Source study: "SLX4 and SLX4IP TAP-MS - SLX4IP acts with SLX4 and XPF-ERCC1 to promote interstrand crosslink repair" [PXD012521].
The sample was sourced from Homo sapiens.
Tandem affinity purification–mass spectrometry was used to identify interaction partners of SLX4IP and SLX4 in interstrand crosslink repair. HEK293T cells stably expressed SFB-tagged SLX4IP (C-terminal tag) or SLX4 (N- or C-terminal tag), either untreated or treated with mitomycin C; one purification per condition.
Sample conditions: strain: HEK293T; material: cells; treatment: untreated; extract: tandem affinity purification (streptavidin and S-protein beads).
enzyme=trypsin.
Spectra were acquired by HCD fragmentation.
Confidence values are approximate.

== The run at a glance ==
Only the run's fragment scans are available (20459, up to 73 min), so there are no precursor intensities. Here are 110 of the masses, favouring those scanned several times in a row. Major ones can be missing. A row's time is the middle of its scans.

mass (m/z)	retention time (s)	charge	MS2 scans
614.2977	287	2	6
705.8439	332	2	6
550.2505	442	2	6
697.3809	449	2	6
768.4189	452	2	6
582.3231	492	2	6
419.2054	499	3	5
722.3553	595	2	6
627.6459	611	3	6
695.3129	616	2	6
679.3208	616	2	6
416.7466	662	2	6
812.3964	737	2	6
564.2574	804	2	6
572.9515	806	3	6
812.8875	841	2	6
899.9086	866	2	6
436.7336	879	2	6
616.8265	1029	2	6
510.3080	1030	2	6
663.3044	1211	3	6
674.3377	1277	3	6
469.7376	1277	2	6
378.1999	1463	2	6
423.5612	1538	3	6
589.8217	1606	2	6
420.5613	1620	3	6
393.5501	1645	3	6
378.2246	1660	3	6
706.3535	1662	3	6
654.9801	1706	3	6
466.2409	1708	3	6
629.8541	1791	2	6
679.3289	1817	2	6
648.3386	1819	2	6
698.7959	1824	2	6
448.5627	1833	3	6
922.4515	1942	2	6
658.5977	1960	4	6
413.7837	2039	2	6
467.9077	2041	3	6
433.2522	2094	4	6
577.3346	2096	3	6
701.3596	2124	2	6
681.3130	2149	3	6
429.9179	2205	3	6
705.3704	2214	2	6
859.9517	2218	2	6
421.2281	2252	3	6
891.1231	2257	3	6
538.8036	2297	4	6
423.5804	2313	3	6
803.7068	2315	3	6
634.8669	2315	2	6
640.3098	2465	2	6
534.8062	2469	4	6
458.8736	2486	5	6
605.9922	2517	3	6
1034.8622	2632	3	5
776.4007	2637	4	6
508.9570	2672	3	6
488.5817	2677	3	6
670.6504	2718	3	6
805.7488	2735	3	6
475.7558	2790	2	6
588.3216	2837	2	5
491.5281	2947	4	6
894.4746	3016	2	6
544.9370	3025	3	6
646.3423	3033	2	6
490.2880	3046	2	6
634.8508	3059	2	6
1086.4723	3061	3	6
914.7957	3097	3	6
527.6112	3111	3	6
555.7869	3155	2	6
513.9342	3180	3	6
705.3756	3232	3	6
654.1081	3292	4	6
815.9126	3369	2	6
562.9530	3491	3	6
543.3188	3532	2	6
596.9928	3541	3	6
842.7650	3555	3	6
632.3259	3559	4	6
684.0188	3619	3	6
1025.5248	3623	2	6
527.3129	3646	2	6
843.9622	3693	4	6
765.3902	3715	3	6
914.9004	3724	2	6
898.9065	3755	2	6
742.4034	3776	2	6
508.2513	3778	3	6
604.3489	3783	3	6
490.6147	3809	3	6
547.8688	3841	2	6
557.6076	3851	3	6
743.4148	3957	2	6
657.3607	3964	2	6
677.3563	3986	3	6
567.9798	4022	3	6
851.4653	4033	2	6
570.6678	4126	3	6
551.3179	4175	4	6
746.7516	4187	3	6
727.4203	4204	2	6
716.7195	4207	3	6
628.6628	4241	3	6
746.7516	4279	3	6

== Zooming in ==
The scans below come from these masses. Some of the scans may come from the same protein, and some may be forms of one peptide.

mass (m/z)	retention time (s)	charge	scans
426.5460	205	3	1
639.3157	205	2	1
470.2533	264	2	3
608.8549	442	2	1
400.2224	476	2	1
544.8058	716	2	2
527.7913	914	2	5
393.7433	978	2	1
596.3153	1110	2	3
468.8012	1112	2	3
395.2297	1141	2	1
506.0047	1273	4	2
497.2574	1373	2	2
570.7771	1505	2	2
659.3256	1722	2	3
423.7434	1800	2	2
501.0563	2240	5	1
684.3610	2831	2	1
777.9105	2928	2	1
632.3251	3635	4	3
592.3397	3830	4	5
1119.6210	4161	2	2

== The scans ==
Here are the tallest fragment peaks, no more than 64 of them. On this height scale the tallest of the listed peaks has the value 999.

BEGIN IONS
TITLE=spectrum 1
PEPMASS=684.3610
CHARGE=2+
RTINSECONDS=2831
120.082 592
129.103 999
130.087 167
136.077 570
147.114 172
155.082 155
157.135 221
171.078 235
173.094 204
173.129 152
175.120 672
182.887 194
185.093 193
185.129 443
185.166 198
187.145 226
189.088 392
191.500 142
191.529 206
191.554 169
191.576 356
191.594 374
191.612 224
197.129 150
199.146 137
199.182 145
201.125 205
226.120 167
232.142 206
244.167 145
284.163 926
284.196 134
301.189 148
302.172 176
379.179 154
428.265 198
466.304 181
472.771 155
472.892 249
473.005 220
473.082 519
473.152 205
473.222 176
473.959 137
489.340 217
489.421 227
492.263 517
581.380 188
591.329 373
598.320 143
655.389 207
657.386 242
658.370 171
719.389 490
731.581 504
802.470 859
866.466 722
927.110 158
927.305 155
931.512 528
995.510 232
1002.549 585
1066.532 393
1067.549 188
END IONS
What it could be:
* STLAEFQVIM[+15.9949]GR [99%]
Peaks accounted for:
mz,ion
175.12,y1
232.14,y2
379.18,y3
492.26,y4
591.33,y5
719.39,y6
866.47,y7
995.51,y8
1066.53,y9
189.09,b2
302.17,b3
428.27,y4-CH4SO
655.39,y6-CH4SO
931.51,y8-CH4SO
1002.55,y9-CH4SO
171.08,b2-H2O
284.16,b3-H2O
120.08,immonium F

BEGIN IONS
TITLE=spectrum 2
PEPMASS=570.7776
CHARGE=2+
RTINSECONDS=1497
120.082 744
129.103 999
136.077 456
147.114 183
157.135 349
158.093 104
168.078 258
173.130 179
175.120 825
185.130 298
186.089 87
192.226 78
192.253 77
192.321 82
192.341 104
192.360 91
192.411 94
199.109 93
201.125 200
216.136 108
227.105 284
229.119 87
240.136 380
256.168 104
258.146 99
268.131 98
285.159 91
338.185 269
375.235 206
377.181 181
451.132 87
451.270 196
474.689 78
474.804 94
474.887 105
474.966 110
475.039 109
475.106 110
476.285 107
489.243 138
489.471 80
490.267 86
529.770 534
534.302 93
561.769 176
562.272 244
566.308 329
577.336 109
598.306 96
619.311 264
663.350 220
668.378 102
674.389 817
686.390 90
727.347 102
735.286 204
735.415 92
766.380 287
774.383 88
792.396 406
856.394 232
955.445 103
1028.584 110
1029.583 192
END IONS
What it could be:
* QGVEEM[+15.9949]LYR [99%]
Peaks accounted for:
mz,ion
175.12,y1
338.19,y2
451.27,y3
598.31,y4
727.35,y5
856.39,y6
186.09,b2
285.16,b3
663.35,y5-CH4SO
792.40,y6-CH4SO
168.08,b2-H2O
268.13,b3-NH3
158.09,a2
561.77,prec-H2O++
136.08,immonium Y
562.27,prec-H2O++ iso1

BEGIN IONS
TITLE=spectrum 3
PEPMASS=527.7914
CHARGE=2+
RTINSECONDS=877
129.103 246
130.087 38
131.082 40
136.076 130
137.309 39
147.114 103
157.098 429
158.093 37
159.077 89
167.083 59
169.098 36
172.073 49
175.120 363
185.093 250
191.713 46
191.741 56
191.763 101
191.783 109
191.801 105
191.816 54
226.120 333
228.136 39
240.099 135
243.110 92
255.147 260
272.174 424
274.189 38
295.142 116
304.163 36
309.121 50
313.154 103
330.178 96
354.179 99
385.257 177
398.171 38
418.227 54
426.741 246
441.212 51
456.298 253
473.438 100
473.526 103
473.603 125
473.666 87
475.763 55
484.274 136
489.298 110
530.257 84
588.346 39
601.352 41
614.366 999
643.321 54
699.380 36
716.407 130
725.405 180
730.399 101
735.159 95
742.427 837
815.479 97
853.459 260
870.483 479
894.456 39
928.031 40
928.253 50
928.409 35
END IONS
What it could be:
* SPQQSAALPR [99%]
Peaks accounted for:
mz,ion
175.12,y1
272.17,y2
385.26,y3
456.30,y4
614.37,y6
742.43,y7
870.48,y8
484.27,y9++
185.09,b2
313.15,b3
441.21,b4
158.09,y1-NH3
255.15,y2-NH3
725.41,y7-NH3
853.46,y8-NH3
426.74,y8-H2O++
475.76,y9-NH3++
167.08,b2-H2O
295.14,b3-H2O
157.10,a2
131.08,int. SA-CO
159.08,int. SA
226.12,int. PQ
354.18,int. PQQ

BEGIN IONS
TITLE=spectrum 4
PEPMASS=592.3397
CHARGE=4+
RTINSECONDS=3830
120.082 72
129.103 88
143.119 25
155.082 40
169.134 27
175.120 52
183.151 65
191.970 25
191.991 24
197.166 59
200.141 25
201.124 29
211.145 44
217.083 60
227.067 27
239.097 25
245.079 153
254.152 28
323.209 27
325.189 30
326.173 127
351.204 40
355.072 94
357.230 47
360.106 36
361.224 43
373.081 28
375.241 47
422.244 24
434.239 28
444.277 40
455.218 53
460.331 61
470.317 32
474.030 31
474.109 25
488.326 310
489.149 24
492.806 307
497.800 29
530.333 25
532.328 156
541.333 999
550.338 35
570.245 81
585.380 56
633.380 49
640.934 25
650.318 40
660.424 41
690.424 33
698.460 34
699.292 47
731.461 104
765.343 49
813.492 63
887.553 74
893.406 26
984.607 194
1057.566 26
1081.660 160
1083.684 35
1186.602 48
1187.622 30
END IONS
What it could be:
* KFVIPLDEDEVPPGVAKPLFR [99%]
Peaks accounted for:
mz,ion
175.12,y1
532.33,y4
660.42,y5
731.46,y6
887.55,y8
444.28,y8++
984.61,y9
492.81,y9++
1081.66,y10
541.33,y10++
361.22,y10+++
375.24,b3
488.33,b4
585.38,b5
698.46,b6
813.49,b7
1057.57,b9
1186.60,b10
357.23,b3-H2O
470.32,b4-H2O
460.33,a4
155.08,int. PG
183.15,int. IP-CO
200.14,int. AK
211.15,int. IP
217.08,int. DE-CO
227.07,int. DE-H2O
245.08,int. DE
254.15,int. PGV
325.19,int. PGVA
326.17,int. PLD
351.20,int. VPPG
360.11,int. DED
422.24,int. PPGVA
455.22,int. PLDE
489.15,int. DEDE
550.34,int. PPGVAK
570.25,int. PLDED
699.29,int. PLDEDE
120.08,immonium F

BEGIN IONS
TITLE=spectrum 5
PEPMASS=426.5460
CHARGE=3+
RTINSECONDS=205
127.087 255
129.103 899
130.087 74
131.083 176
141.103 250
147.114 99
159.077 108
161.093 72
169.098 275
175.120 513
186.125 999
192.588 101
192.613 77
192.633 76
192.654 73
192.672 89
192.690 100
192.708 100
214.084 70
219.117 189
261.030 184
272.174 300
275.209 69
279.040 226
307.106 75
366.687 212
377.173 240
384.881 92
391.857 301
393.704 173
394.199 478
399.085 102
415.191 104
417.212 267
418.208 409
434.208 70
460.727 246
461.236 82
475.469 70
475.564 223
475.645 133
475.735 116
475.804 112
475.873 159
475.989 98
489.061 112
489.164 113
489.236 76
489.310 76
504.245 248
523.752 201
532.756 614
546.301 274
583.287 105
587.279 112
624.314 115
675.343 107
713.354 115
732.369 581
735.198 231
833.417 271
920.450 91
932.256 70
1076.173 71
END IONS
What it could be:
* NVGSSTGEKNER [99%]
Peaks accounted for:
mz,ion
175.12,y1
418.21,y3
546.30,y4
675.34,y5
732.37,y6
366.69,y6++
833.42,y7
417.21,y7++
920.45,y8
460.73,y8++
504.25,y9++
532.76,y10++
523.75,y10-H2O++
186.13,a2

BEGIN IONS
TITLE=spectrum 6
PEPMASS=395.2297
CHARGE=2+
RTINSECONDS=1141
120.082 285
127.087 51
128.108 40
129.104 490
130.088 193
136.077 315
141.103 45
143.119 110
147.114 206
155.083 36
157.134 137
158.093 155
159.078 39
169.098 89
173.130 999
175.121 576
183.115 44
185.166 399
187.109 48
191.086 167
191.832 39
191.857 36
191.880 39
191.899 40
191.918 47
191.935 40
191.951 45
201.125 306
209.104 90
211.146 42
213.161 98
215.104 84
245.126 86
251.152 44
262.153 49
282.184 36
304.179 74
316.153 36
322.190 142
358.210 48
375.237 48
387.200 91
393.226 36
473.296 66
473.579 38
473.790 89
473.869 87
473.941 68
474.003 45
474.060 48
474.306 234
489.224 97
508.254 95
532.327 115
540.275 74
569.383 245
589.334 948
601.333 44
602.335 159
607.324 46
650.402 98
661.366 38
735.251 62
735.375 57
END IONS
What it could be:
* TVDVLSR [99%]
Peaks accounted for:
mz,ion
175.12,y1
262.15,y2
375.24,y3
474.31,y4
589.33,y5
201.13,b2
316.15,b3
158.09,y1-NH3
245.13,y2-NH3
358.21,y3-NH3
183.12,b2-H2O
173.13,a2
185.17,int. VL-CO
187.11,int. VD-CO
213.16,int. VL
215.10,int. VD

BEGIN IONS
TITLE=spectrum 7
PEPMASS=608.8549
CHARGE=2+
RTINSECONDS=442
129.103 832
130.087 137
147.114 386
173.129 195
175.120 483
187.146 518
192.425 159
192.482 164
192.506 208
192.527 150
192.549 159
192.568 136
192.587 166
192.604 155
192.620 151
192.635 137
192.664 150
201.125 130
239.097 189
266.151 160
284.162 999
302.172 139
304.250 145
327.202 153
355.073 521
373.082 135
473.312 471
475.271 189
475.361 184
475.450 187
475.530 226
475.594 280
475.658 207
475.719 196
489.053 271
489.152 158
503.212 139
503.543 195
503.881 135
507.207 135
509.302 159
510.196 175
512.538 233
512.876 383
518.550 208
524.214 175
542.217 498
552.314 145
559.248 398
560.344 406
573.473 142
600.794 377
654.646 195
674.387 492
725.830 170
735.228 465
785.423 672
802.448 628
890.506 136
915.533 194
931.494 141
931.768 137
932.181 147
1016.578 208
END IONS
What it could be:
* LSTIQNSPTKK [99%]
Peaks accounted for:
mz,ion
147.11,y1
473.31,y4
560.34,y5
674.39,y6
802.45,y7
915.53,y8
1016.58,y9
552.31,y10++
201.13,b2
302.17,b3
129.10,y1-H2O
130.09,y1-NH3
785.42,y7-NH3
284.16,b3-H2O
173.13,a2
327.20,int. PTK

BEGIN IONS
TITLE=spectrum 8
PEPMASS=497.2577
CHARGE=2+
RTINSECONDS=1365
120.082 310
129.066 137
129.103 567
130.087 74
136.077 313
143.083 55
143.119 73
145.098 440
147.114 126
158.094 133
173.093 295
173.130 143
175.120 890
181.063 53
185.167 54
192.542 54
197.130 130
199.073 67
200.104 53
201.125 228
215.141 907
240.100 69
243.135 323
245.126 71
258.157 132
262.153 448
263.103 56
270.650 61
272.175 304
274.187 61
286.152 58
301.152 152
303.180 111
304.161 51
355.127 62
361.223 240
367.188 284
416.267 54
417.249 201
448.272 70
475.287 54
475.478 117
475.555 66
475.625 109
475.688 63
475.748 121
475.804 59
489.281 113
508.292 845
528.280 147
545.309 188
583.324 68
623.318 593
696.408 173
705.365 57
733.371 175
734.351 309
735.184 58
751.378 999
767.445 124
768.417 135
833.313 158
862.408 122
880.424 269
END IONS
What it could be:
* LEQDFVSR [99%]
Peaks accounted for:
mz,ion
175.12,y1
262.15,y2
361.22,y3
508.29,y4
623.32,y5
751.38,y6
880.42,y7
243.14,b2
158.09,y1-NH3
245.13,y2-NH3
733.37,y6-H2O
734.35,y6-NH3
367.19,y6-H2O++
862.41,y7-H2O
215.14,a2
263.10,int. DF
120.08,immonium F

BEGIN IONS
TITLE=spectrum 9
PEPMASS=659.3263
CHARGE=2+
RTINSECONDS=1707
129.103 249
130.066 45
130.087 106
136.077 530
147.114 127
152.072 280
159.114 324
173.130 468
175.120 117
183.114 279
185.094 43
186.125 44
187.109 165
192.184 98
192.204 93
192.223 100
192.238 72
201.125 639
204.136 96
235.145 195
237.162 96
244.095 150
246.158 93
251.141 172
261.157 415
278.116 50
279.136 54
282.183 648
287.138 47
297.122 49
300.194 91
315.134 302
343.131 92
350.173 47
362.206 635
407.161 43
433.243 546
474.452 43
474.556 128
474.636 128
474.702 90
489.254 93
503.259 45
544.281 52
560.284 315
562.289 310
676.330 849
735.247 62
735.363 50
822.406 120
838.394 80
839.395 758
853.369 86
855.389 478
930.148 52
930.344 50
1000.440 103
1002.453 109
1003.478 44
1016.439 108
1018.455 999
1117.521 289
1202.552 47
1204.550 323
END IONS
What it could be: not identified

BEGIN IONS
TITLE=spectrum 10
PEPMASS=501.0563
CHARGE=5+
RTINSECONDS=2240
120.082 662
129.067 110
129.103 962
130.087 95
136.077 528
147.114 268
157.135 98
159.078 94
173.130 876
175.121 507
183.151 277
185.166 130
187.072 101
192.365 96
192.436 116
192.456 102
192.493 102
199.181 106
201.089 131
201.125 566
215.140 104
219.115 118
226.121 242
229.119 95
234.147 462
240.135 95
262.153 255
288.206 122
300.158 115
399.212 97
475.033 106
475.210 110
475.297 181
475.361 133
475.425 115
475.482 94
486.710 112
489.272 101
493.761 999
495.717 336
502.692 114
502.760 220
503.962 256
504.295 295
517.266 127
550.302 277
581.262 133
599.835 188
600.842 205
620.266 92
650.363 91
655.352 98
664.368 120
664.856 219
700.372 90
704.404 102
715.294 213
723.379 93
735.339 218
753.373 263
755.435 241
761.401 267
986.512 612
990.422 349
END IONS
What it could be:
* M[+15.9949]KPGATGESDLAEVLPQHKFDSK [90%]
Peaks accounted for:
mz,ion
147.11,y1
234.15,y2
761.40,y6
986.51,y8
493.76,y8++
550.30,y9++
599.84,y10++
990.42,b10
495.72,b10++
129.10,y1-H2O
130.09,y1-NH3
655.35,y11-H2O++
486.71,b10-H2O++
226.12,int. PGA
300.16,int. DLA
753.37,int. PQHKFD
120.08,immonium F

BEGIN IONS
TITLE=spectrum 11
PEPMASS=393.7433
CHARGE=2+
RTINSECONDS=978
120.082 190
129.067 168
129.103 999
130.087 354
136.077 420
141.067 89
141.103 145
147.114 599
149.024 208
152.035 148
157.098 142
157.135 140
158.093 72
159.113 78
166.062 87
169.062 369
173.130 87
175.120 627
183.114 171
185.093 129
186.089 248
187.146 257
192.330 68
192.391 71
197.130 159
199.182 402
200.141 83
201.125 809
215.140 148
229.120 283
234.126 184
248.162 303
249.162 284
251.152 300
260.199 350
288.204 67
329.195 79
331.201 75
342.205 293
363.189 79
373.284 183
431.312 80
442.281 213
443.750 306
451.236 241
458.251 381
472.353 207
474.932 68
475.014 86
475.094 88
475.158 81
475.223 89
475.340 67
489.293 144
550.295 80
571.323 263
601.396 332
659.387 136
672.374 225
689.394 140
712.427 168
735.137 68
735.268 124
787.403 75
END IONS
What it could be:
* GQEVLIK [99%]
Peaks accounted for:
mz,ion
147.11,y1
260.20,y2
373.28,y3
472.35,y4
601.40,y5
186.09,b2
129.10,y1-H2O
130.09,y1-NH3
712.43,y6-NH3
169.06,b2-NH3
158.09,a2
342.21,int. EVL

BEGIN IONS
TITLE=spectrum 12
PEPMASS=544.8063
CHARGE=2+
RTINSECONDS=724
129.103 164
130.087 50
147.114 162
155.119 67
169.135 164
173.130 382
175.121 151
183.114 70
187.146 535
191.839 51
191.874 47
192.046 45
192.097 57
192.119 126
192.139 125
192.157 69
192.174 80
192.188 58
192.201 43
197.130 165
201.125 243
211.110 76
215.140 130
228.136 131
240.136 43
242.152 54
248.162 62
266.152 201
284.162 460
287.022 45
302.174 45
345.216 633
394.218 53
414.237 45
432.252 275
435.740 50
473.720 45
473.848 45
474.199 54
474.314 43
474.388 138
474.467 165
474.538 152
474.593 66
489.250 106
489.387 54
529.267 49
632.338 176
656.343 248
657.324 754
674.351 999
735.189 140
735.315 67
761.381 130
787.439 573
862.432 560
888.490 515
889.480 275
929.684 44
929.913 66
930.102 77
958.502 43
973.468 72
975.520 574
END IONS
Compared with scan 7, this peptide measures about 128.10 Da lighter. Recurring here: scan 7's b2, b3 and y1. Moved by the same mass: that scan's y4 to 345.22 (y3 here), y5 to 432.25 (y4 here), y7 to 674.35 (y6 here), y8 to 787.44 (y7 here), y9 to 888.49 (y8 here).
What it could be:
* LSTIQNSPTK [99%]
Peaks accounted for:
mz,ion
147.11,y1
248.16,y2
345.22,y3
432.25,y4
674.35,y6
787.44,y7
394.22,y7++
888.49,y8
975.52,y9
201.13,b2
302.17,b3
129.10,y1-H2O
130.09,y1-NH3
414.24,y4-H2O
529.27,y5-NH3
656.34,y6-H2O
657.32,y6-NH3
435.74,y8-H2O++
958.50,y9-NH3
183.11,b2-H2O
284.16,b3-H2O
173.13,a2
187.15,int. TI-CO
197.13,int. TI-H2O
215.14,int. TI
242.15,int. IQ

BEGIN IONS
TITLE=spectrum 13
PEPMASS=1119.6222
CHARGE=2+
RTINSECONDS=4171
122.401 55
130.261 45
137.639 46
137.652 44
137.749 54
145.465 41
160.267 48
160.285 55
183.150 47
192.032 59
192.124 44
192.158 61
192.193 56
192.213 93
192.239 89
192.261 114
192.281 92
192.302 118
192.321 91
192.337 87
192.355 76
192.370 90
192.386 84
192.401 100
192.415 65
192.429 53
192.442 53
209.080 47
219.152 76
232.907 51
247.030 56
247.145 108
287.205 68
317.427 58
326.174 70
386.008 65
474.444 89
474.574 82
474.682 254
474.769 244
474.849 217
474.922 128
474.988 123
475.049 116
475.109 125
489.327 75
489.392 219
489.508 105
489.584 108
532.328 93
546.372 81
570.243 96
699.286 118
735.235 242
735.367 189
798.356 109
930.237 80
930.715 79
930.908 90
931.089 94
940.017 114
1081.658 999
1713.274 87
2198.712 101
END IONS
Against scan 4, this peptide measures about 128.10 Da lighter. Shared peaks include scan 4's y4 and y10. Moved by the same mass: scan 4's b3 to 247.15 (b2 here).
What it could be:
* FVIPLDEDEVPPGVAKPLFR [60%]
Peaks accounted for:
mz,ion
532.33,y4
1081.66,y10
940.02,y17++
247.15,b2
219.15,a2
570.24,int. PLDED
699.29,int. PLDEDE

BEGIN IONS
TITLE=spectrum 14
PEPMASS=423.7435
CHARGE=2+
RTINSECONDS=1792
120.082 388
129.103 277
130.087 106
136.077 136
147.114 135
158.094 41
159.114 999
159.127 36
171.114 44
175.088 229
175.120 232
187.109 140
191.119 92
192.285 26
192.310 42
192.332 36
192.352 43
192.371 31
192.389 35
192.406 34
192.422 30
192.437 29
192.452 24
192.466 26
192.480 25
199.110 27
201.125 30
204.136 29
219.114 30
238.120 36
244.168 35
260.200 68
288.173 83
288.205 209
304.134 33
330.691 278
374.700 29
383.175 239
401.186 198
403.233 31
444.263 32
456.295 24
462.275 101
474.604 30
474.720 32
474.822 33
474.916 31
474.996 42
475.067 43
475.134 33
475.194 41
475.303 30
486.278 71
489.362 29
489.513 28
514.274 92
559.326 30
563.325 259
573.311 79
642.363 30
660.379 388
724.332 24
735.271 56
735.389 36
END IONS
What it could be:
* SVPTW[+15.9949]LK [90%]
Peaks accounted for:
mz,ion
147.11,y1
260.20,y2
462.28,y3
563.33,y4
660.38,y5
330.69,y5++
187.11,b2
129.10,y1-H2O
130.09,y1-NH3
444.26,y3-H2O
642.36,y5-H2O
159.11,a2
171.11,int. PT-CO
199.11,int. PT
304.13,int. TW[+15.9949]
383.18,int. PTW[+15.9949]-H2O
401.19,int. PTW[+15.9949]
514.27,int. PTW[+15.9949]L

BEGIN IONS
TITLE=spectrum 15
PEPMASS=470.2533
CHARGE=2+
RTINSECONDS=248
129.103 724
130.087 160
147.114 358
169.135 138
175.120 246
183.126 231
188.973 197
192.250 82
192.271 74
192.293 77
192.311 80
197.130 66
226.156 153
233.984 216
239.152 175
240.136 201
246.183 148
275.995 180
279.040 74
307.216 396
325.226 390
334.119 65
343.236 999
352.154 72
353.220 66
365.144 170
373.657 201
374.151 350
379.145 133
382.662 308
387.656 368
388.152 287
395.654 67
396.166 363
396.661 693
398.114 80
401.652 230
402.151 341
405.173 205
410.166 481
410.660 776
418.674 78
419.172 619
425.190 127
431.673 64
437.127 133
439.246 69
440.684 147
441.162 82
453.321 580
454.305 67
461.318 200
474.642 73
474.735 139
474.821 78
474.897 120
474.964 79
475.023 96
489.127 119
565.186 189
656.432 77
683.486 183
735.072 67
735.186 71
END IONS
What it could be: unknown

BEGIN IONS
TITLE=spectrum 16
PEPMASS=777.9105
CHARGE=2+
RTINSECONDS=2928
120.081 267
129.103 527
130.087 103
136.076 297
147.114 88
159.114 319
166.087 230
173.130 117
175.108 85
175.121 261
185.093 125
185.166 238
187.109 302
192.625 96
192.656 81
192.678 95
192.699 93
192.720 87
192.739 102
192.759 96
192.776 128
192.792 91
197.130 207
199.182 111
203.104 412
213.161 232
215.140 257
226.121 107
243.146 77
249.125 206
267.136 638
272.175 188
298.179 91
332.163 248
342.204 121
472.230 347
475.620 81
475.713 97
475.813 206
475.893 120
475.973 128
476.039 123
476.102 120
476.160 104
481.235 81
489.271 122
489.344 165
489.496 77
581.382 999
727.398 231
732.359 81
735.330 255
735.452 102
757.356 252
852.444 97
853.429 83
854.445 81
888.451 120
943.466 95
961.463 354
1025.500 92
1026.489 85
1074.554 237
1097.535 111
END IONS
What it could be:
* SVNKTDSQTLLTTF [99%]
Peaks accounted for:
mz,ion
166.09,y1
267.14,y2
187.11,b2
732.36,b7
961.46,b9
481.24,b9++
1074.55,b10
249.13,y2-H2O
472.23,b9-H2O++
159.11,a2
120.08,immonium F

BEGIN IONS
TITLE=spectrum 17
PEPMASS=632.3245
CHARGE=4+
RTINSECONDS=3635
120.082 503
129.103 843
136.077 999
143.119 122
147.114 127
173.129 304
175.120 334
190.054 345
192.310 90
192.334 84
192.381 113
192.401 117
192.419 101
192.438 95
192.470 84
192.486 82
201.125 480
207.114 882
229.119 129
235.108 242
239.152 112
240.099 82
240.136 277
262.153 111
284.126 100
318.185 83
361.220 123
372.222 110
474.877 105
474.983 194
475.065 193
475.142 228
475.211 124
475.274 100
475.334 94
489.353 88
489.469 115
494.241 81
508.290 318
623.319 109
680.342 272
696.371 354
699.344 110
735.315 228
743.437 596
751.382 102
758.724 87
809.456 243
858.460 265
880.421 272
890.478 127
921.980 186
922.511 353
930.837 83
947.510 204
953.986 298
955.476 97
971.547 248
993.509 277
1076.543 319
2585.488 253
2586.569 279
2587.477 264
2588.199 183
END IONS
Against scan 8, this peptide measures about 1532.77 Da heavier. The peaks in common include scan 8's y1, y2, y3, y4, y5, y6 and y7.
What it could be:
* AYEQKPADLLM[+15.9949]EKLEQDFVSR [99%]
Peaks accounted for:
mz,ion
175.12,y1
262.15,y2
361.22,y3
508.29,y4
623.32,y5
751.38,y6
880.42,y7
993.51,y8
699.34,y11++
953.99,y16++
235.11,b2
207.11,a2
284.13,int. PAD
120.08,immonium F
136.08,immonium Y

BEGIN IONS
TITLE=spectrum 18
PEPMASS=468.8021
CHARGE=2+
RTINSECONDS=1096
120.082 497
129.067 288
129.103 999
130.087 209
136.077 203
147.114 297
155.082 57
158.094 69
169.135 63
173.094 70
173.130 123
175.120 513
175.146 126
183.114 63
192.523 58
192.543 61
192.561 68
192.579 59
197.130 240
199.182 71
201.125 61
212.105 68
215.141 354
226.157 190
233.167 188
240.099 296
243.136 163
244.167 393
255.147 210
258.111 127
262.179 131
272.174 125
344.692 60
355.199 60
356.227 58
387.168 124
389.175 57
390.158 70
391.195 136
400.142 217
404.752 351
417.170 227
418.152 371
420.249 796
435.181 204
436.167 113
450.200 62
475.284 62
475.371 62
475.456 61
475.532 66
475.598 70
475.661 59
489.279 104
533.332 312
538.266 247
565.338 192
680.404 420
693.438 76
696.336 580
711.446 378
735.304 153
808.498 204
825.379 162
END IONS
What it could be:
* KPPGSLLPK [35%]
Peaks accounted for:
mz,ion
147.11,y1
244.17,y2
711.45,y7
356.23,y7++
808.50,y8
404.75,y8++
226.16,b2
693.44,b7
129.10,y1-H2O
130.09,y1-NH3

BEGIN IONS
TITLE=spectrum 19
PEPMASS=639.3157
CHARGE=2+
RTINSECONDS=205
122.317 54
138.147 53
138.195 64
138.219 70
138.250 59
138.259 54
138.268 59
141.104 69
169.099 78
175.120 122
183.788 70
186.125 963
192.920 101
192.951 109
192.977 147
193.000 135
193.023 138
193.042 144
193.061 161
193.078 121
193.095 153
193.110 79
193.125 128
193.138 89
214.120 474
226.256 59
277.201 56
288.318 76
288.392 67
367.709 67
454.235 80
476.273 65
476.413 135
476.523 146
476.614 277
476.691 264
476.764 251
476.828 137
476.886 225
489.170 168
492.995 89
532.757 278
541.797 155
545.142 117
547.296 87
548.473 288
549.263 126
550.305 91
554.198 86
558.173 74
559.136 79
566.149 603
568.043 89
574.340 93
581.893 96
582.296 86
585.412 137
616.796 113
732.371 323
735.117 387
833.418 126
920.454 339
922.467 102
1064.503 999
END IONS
Same neutral mass as scan 5, in a different charge state and at about the same time. The peaks in common include scan 5's y1, y6, y7, y8 and y10++.
What it could be:
* NVGSSTGEKNER [99%]
Peaks accounted for:
mz,ion
175.12,y1
732.37,y6
833.42,y7
920.45,y8
1064.50,y10
532.76,y10++
582.30,y11++
214.12,b2
186.13,a2

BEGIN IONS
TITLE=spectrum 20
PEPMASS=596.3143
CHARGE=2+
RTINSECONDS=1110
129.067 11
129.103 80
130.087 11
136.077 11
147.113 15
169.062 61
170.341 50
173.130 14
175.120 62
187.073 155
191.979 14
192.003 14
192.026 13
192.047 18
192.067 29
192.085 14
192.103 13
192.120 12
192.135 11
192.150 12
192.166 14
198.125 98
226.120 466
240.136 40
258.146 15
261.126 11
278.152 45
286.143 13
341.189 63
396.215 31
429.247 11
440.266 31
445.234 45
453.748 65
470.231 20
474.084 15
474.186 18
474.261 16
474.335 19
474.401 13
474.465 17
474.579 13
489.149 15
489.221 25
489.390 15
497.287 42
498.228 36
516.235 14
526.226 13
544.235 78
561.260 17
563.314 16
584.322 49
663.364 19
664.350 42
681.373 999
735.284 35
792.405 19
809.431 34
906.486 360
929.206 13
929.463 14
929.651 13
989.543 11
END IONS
What it could be:
* EGVPQPSGPPAR [99%]
Peaks accounted for:
mz,ion
175.12,y1
440.27,y4
497.29,y5
584.32,y6
681.37,y7
341.19,y7++
809.43,y8
906.49,y9
453.75,y9++
187.07,b2
286.14,b3
663.36,y7-H2O
664.35,y7-NH3
792.41,y8-NH3
396.22,y8-H2O++
445.23,y9-NH3++
169.06,b2-H2O
258.15,a3
198.13,int. PQ-CO
226.12,int. PQ

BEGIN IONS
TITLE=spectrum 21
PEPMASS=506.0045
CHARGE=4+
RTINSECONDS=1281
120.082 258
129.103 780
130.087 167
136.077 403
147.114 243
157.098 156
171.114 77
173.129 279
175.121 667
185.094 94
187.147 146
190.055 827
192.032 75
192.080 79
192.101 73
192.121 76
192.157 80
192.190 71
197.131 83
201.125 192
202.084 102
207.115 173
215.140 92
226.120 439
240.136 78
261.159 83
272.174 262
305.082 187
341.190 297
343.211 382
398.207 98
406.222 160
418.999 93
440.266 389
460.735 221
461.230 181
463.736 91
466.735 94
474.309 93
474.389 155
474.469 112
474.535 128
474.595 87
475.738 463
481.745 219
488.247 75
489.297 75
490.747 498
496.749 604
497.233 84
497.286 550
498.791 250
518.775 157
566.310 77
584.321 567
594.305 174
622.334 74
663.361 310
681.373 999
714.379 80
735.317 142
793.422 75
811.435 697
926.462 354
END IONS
Compared with scan 20, this peptide measures about 829.37 Da heavier. The peaks in common include scan 20's y1, y4, y5, y6, y7 and y7++.
What it could be:
* [+42.0106]-M[+15.9949]DPGKDKEGVPQPSGPPAR [90%]
Peaks accounted for:
mz,ion
175.12,y1
343.21,y3
440.27,y4
497.29,y5
584.32,y6
681.37,y7
341.19,y7++
190.06,b1
305.08,b2
566.31,y6-H2O
663.36,y7-H2O
398.21,int. DPGK

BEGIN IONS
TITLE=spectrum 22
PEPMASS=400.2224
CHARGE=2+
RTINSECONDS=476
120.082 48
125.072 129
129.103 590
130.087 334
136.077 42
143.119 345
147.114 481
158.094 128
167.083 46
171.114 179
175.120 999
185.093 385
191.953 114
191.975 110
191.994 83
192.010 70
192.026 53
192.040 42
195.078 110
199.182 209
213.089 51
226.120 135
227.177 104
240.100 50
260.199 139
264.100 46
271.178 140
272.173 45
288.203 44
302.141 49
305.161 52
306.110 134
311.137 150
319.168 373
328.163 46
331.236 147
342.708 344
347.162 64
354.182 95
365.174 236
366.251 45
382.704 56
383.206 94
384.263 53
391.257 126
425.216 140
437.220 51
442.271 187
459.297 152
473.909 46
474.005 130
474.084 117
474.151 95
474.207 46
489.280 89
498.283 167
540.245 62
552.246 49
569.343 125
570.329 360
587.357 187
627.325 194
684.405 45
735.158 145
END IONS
What it could be:
* DPQQALK [99%]
Peaks accounted for:
mz,ion
147.11,y1
260.20,y2
331.24,y3
459.30,y4
587.36,y5
684.41,y6
342.71,y6++
213.09,b2
540.25,b5
129.10,y1-H2O
130.09,y1-NH3
442.27,y4-NH3
570.33,y5-NH3
195.08,b2-H2O
185.09,a2
328.16,int. QQA
354.18,int. PQQ
425.22,int. PQQA

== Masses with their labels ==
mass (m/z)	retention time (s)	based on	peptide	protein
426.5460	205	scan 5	NVGSSTGEKNER	SIRT1
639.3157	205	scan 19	NVGSSTGEKNER	SIRT1
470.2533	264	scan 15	unassigned	-
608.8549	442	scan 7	LSTIQNSPTKK	SLX4IP
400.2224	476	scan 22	DPQQALK	ERCC1
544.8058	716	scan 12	LSTIQNSPTK	SLX4IP
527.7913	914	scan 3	SPQQSAALPR	NCAPH2
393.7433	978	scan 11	GQEVLIK	ACAD11
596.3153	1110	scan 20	EGVPQPSGPPAR	ERCC1
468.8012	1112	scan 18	KPPGSLLPK (only a guess)	ACAD11, if the peptide is right
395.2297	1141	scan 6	TVDVLSR	CDC7
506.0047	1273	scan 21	[+42.0106]-M[+15.9949]DPGKDKEGVPQPSGPPAR	ERCC1
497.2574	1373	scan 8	LEQDFVSR	ERCC1
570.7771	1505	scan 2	QGVEEM[+15.9949]LYR	NCAPG2
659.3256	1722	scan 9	unassigned	-
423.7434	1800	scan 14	SVPTW[+15.9949]LK	RPS13
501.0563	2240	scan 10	M[+15.9949]KPGATGESDLAEVLPQHKFDSK	ACAD11
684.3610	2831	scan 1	STLAEFQVIM[+15.9949]GR	TCAF1
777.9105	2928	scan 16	SVNKTDSQTLLTTF	ERCC1
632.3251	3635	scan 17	AYEQKPADLLM[+15.9949]EKLEQDFVSR	ERCC1
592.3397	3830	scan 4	KFVIPLDEDEVPPGVAKPLFR	ERCC1
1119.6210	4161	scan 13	FVIPLDEDEVPPGVAKPLFR (uncertain)	ERCC1, if the peptide is right

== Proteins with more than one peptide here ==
- Scans 4, 8, 16, 17, 20, 21 and 22: 7 peptides of DNA excision repair protein ERCC-1 (ERCC1, P07992). These scans cover residues 1-19, 21-41, 177-183, 214-234 and 244-257 of its 297 residues. Scan 13 may belong here too.
- Scans 7 and 12: 2 peptides of Protein SLX4IP (SLX4IP, Q5VYV7). These scans cover residues 390-400 of its 408 residues.
- Scans 10 and 11: 2 peptides of Acyl-CoA dehydrogenase family member 11 (ACAD11, Q709F0). These scans cover residues 1-23 and 379-385 of its 780 residues. Scan 18 may belong here too.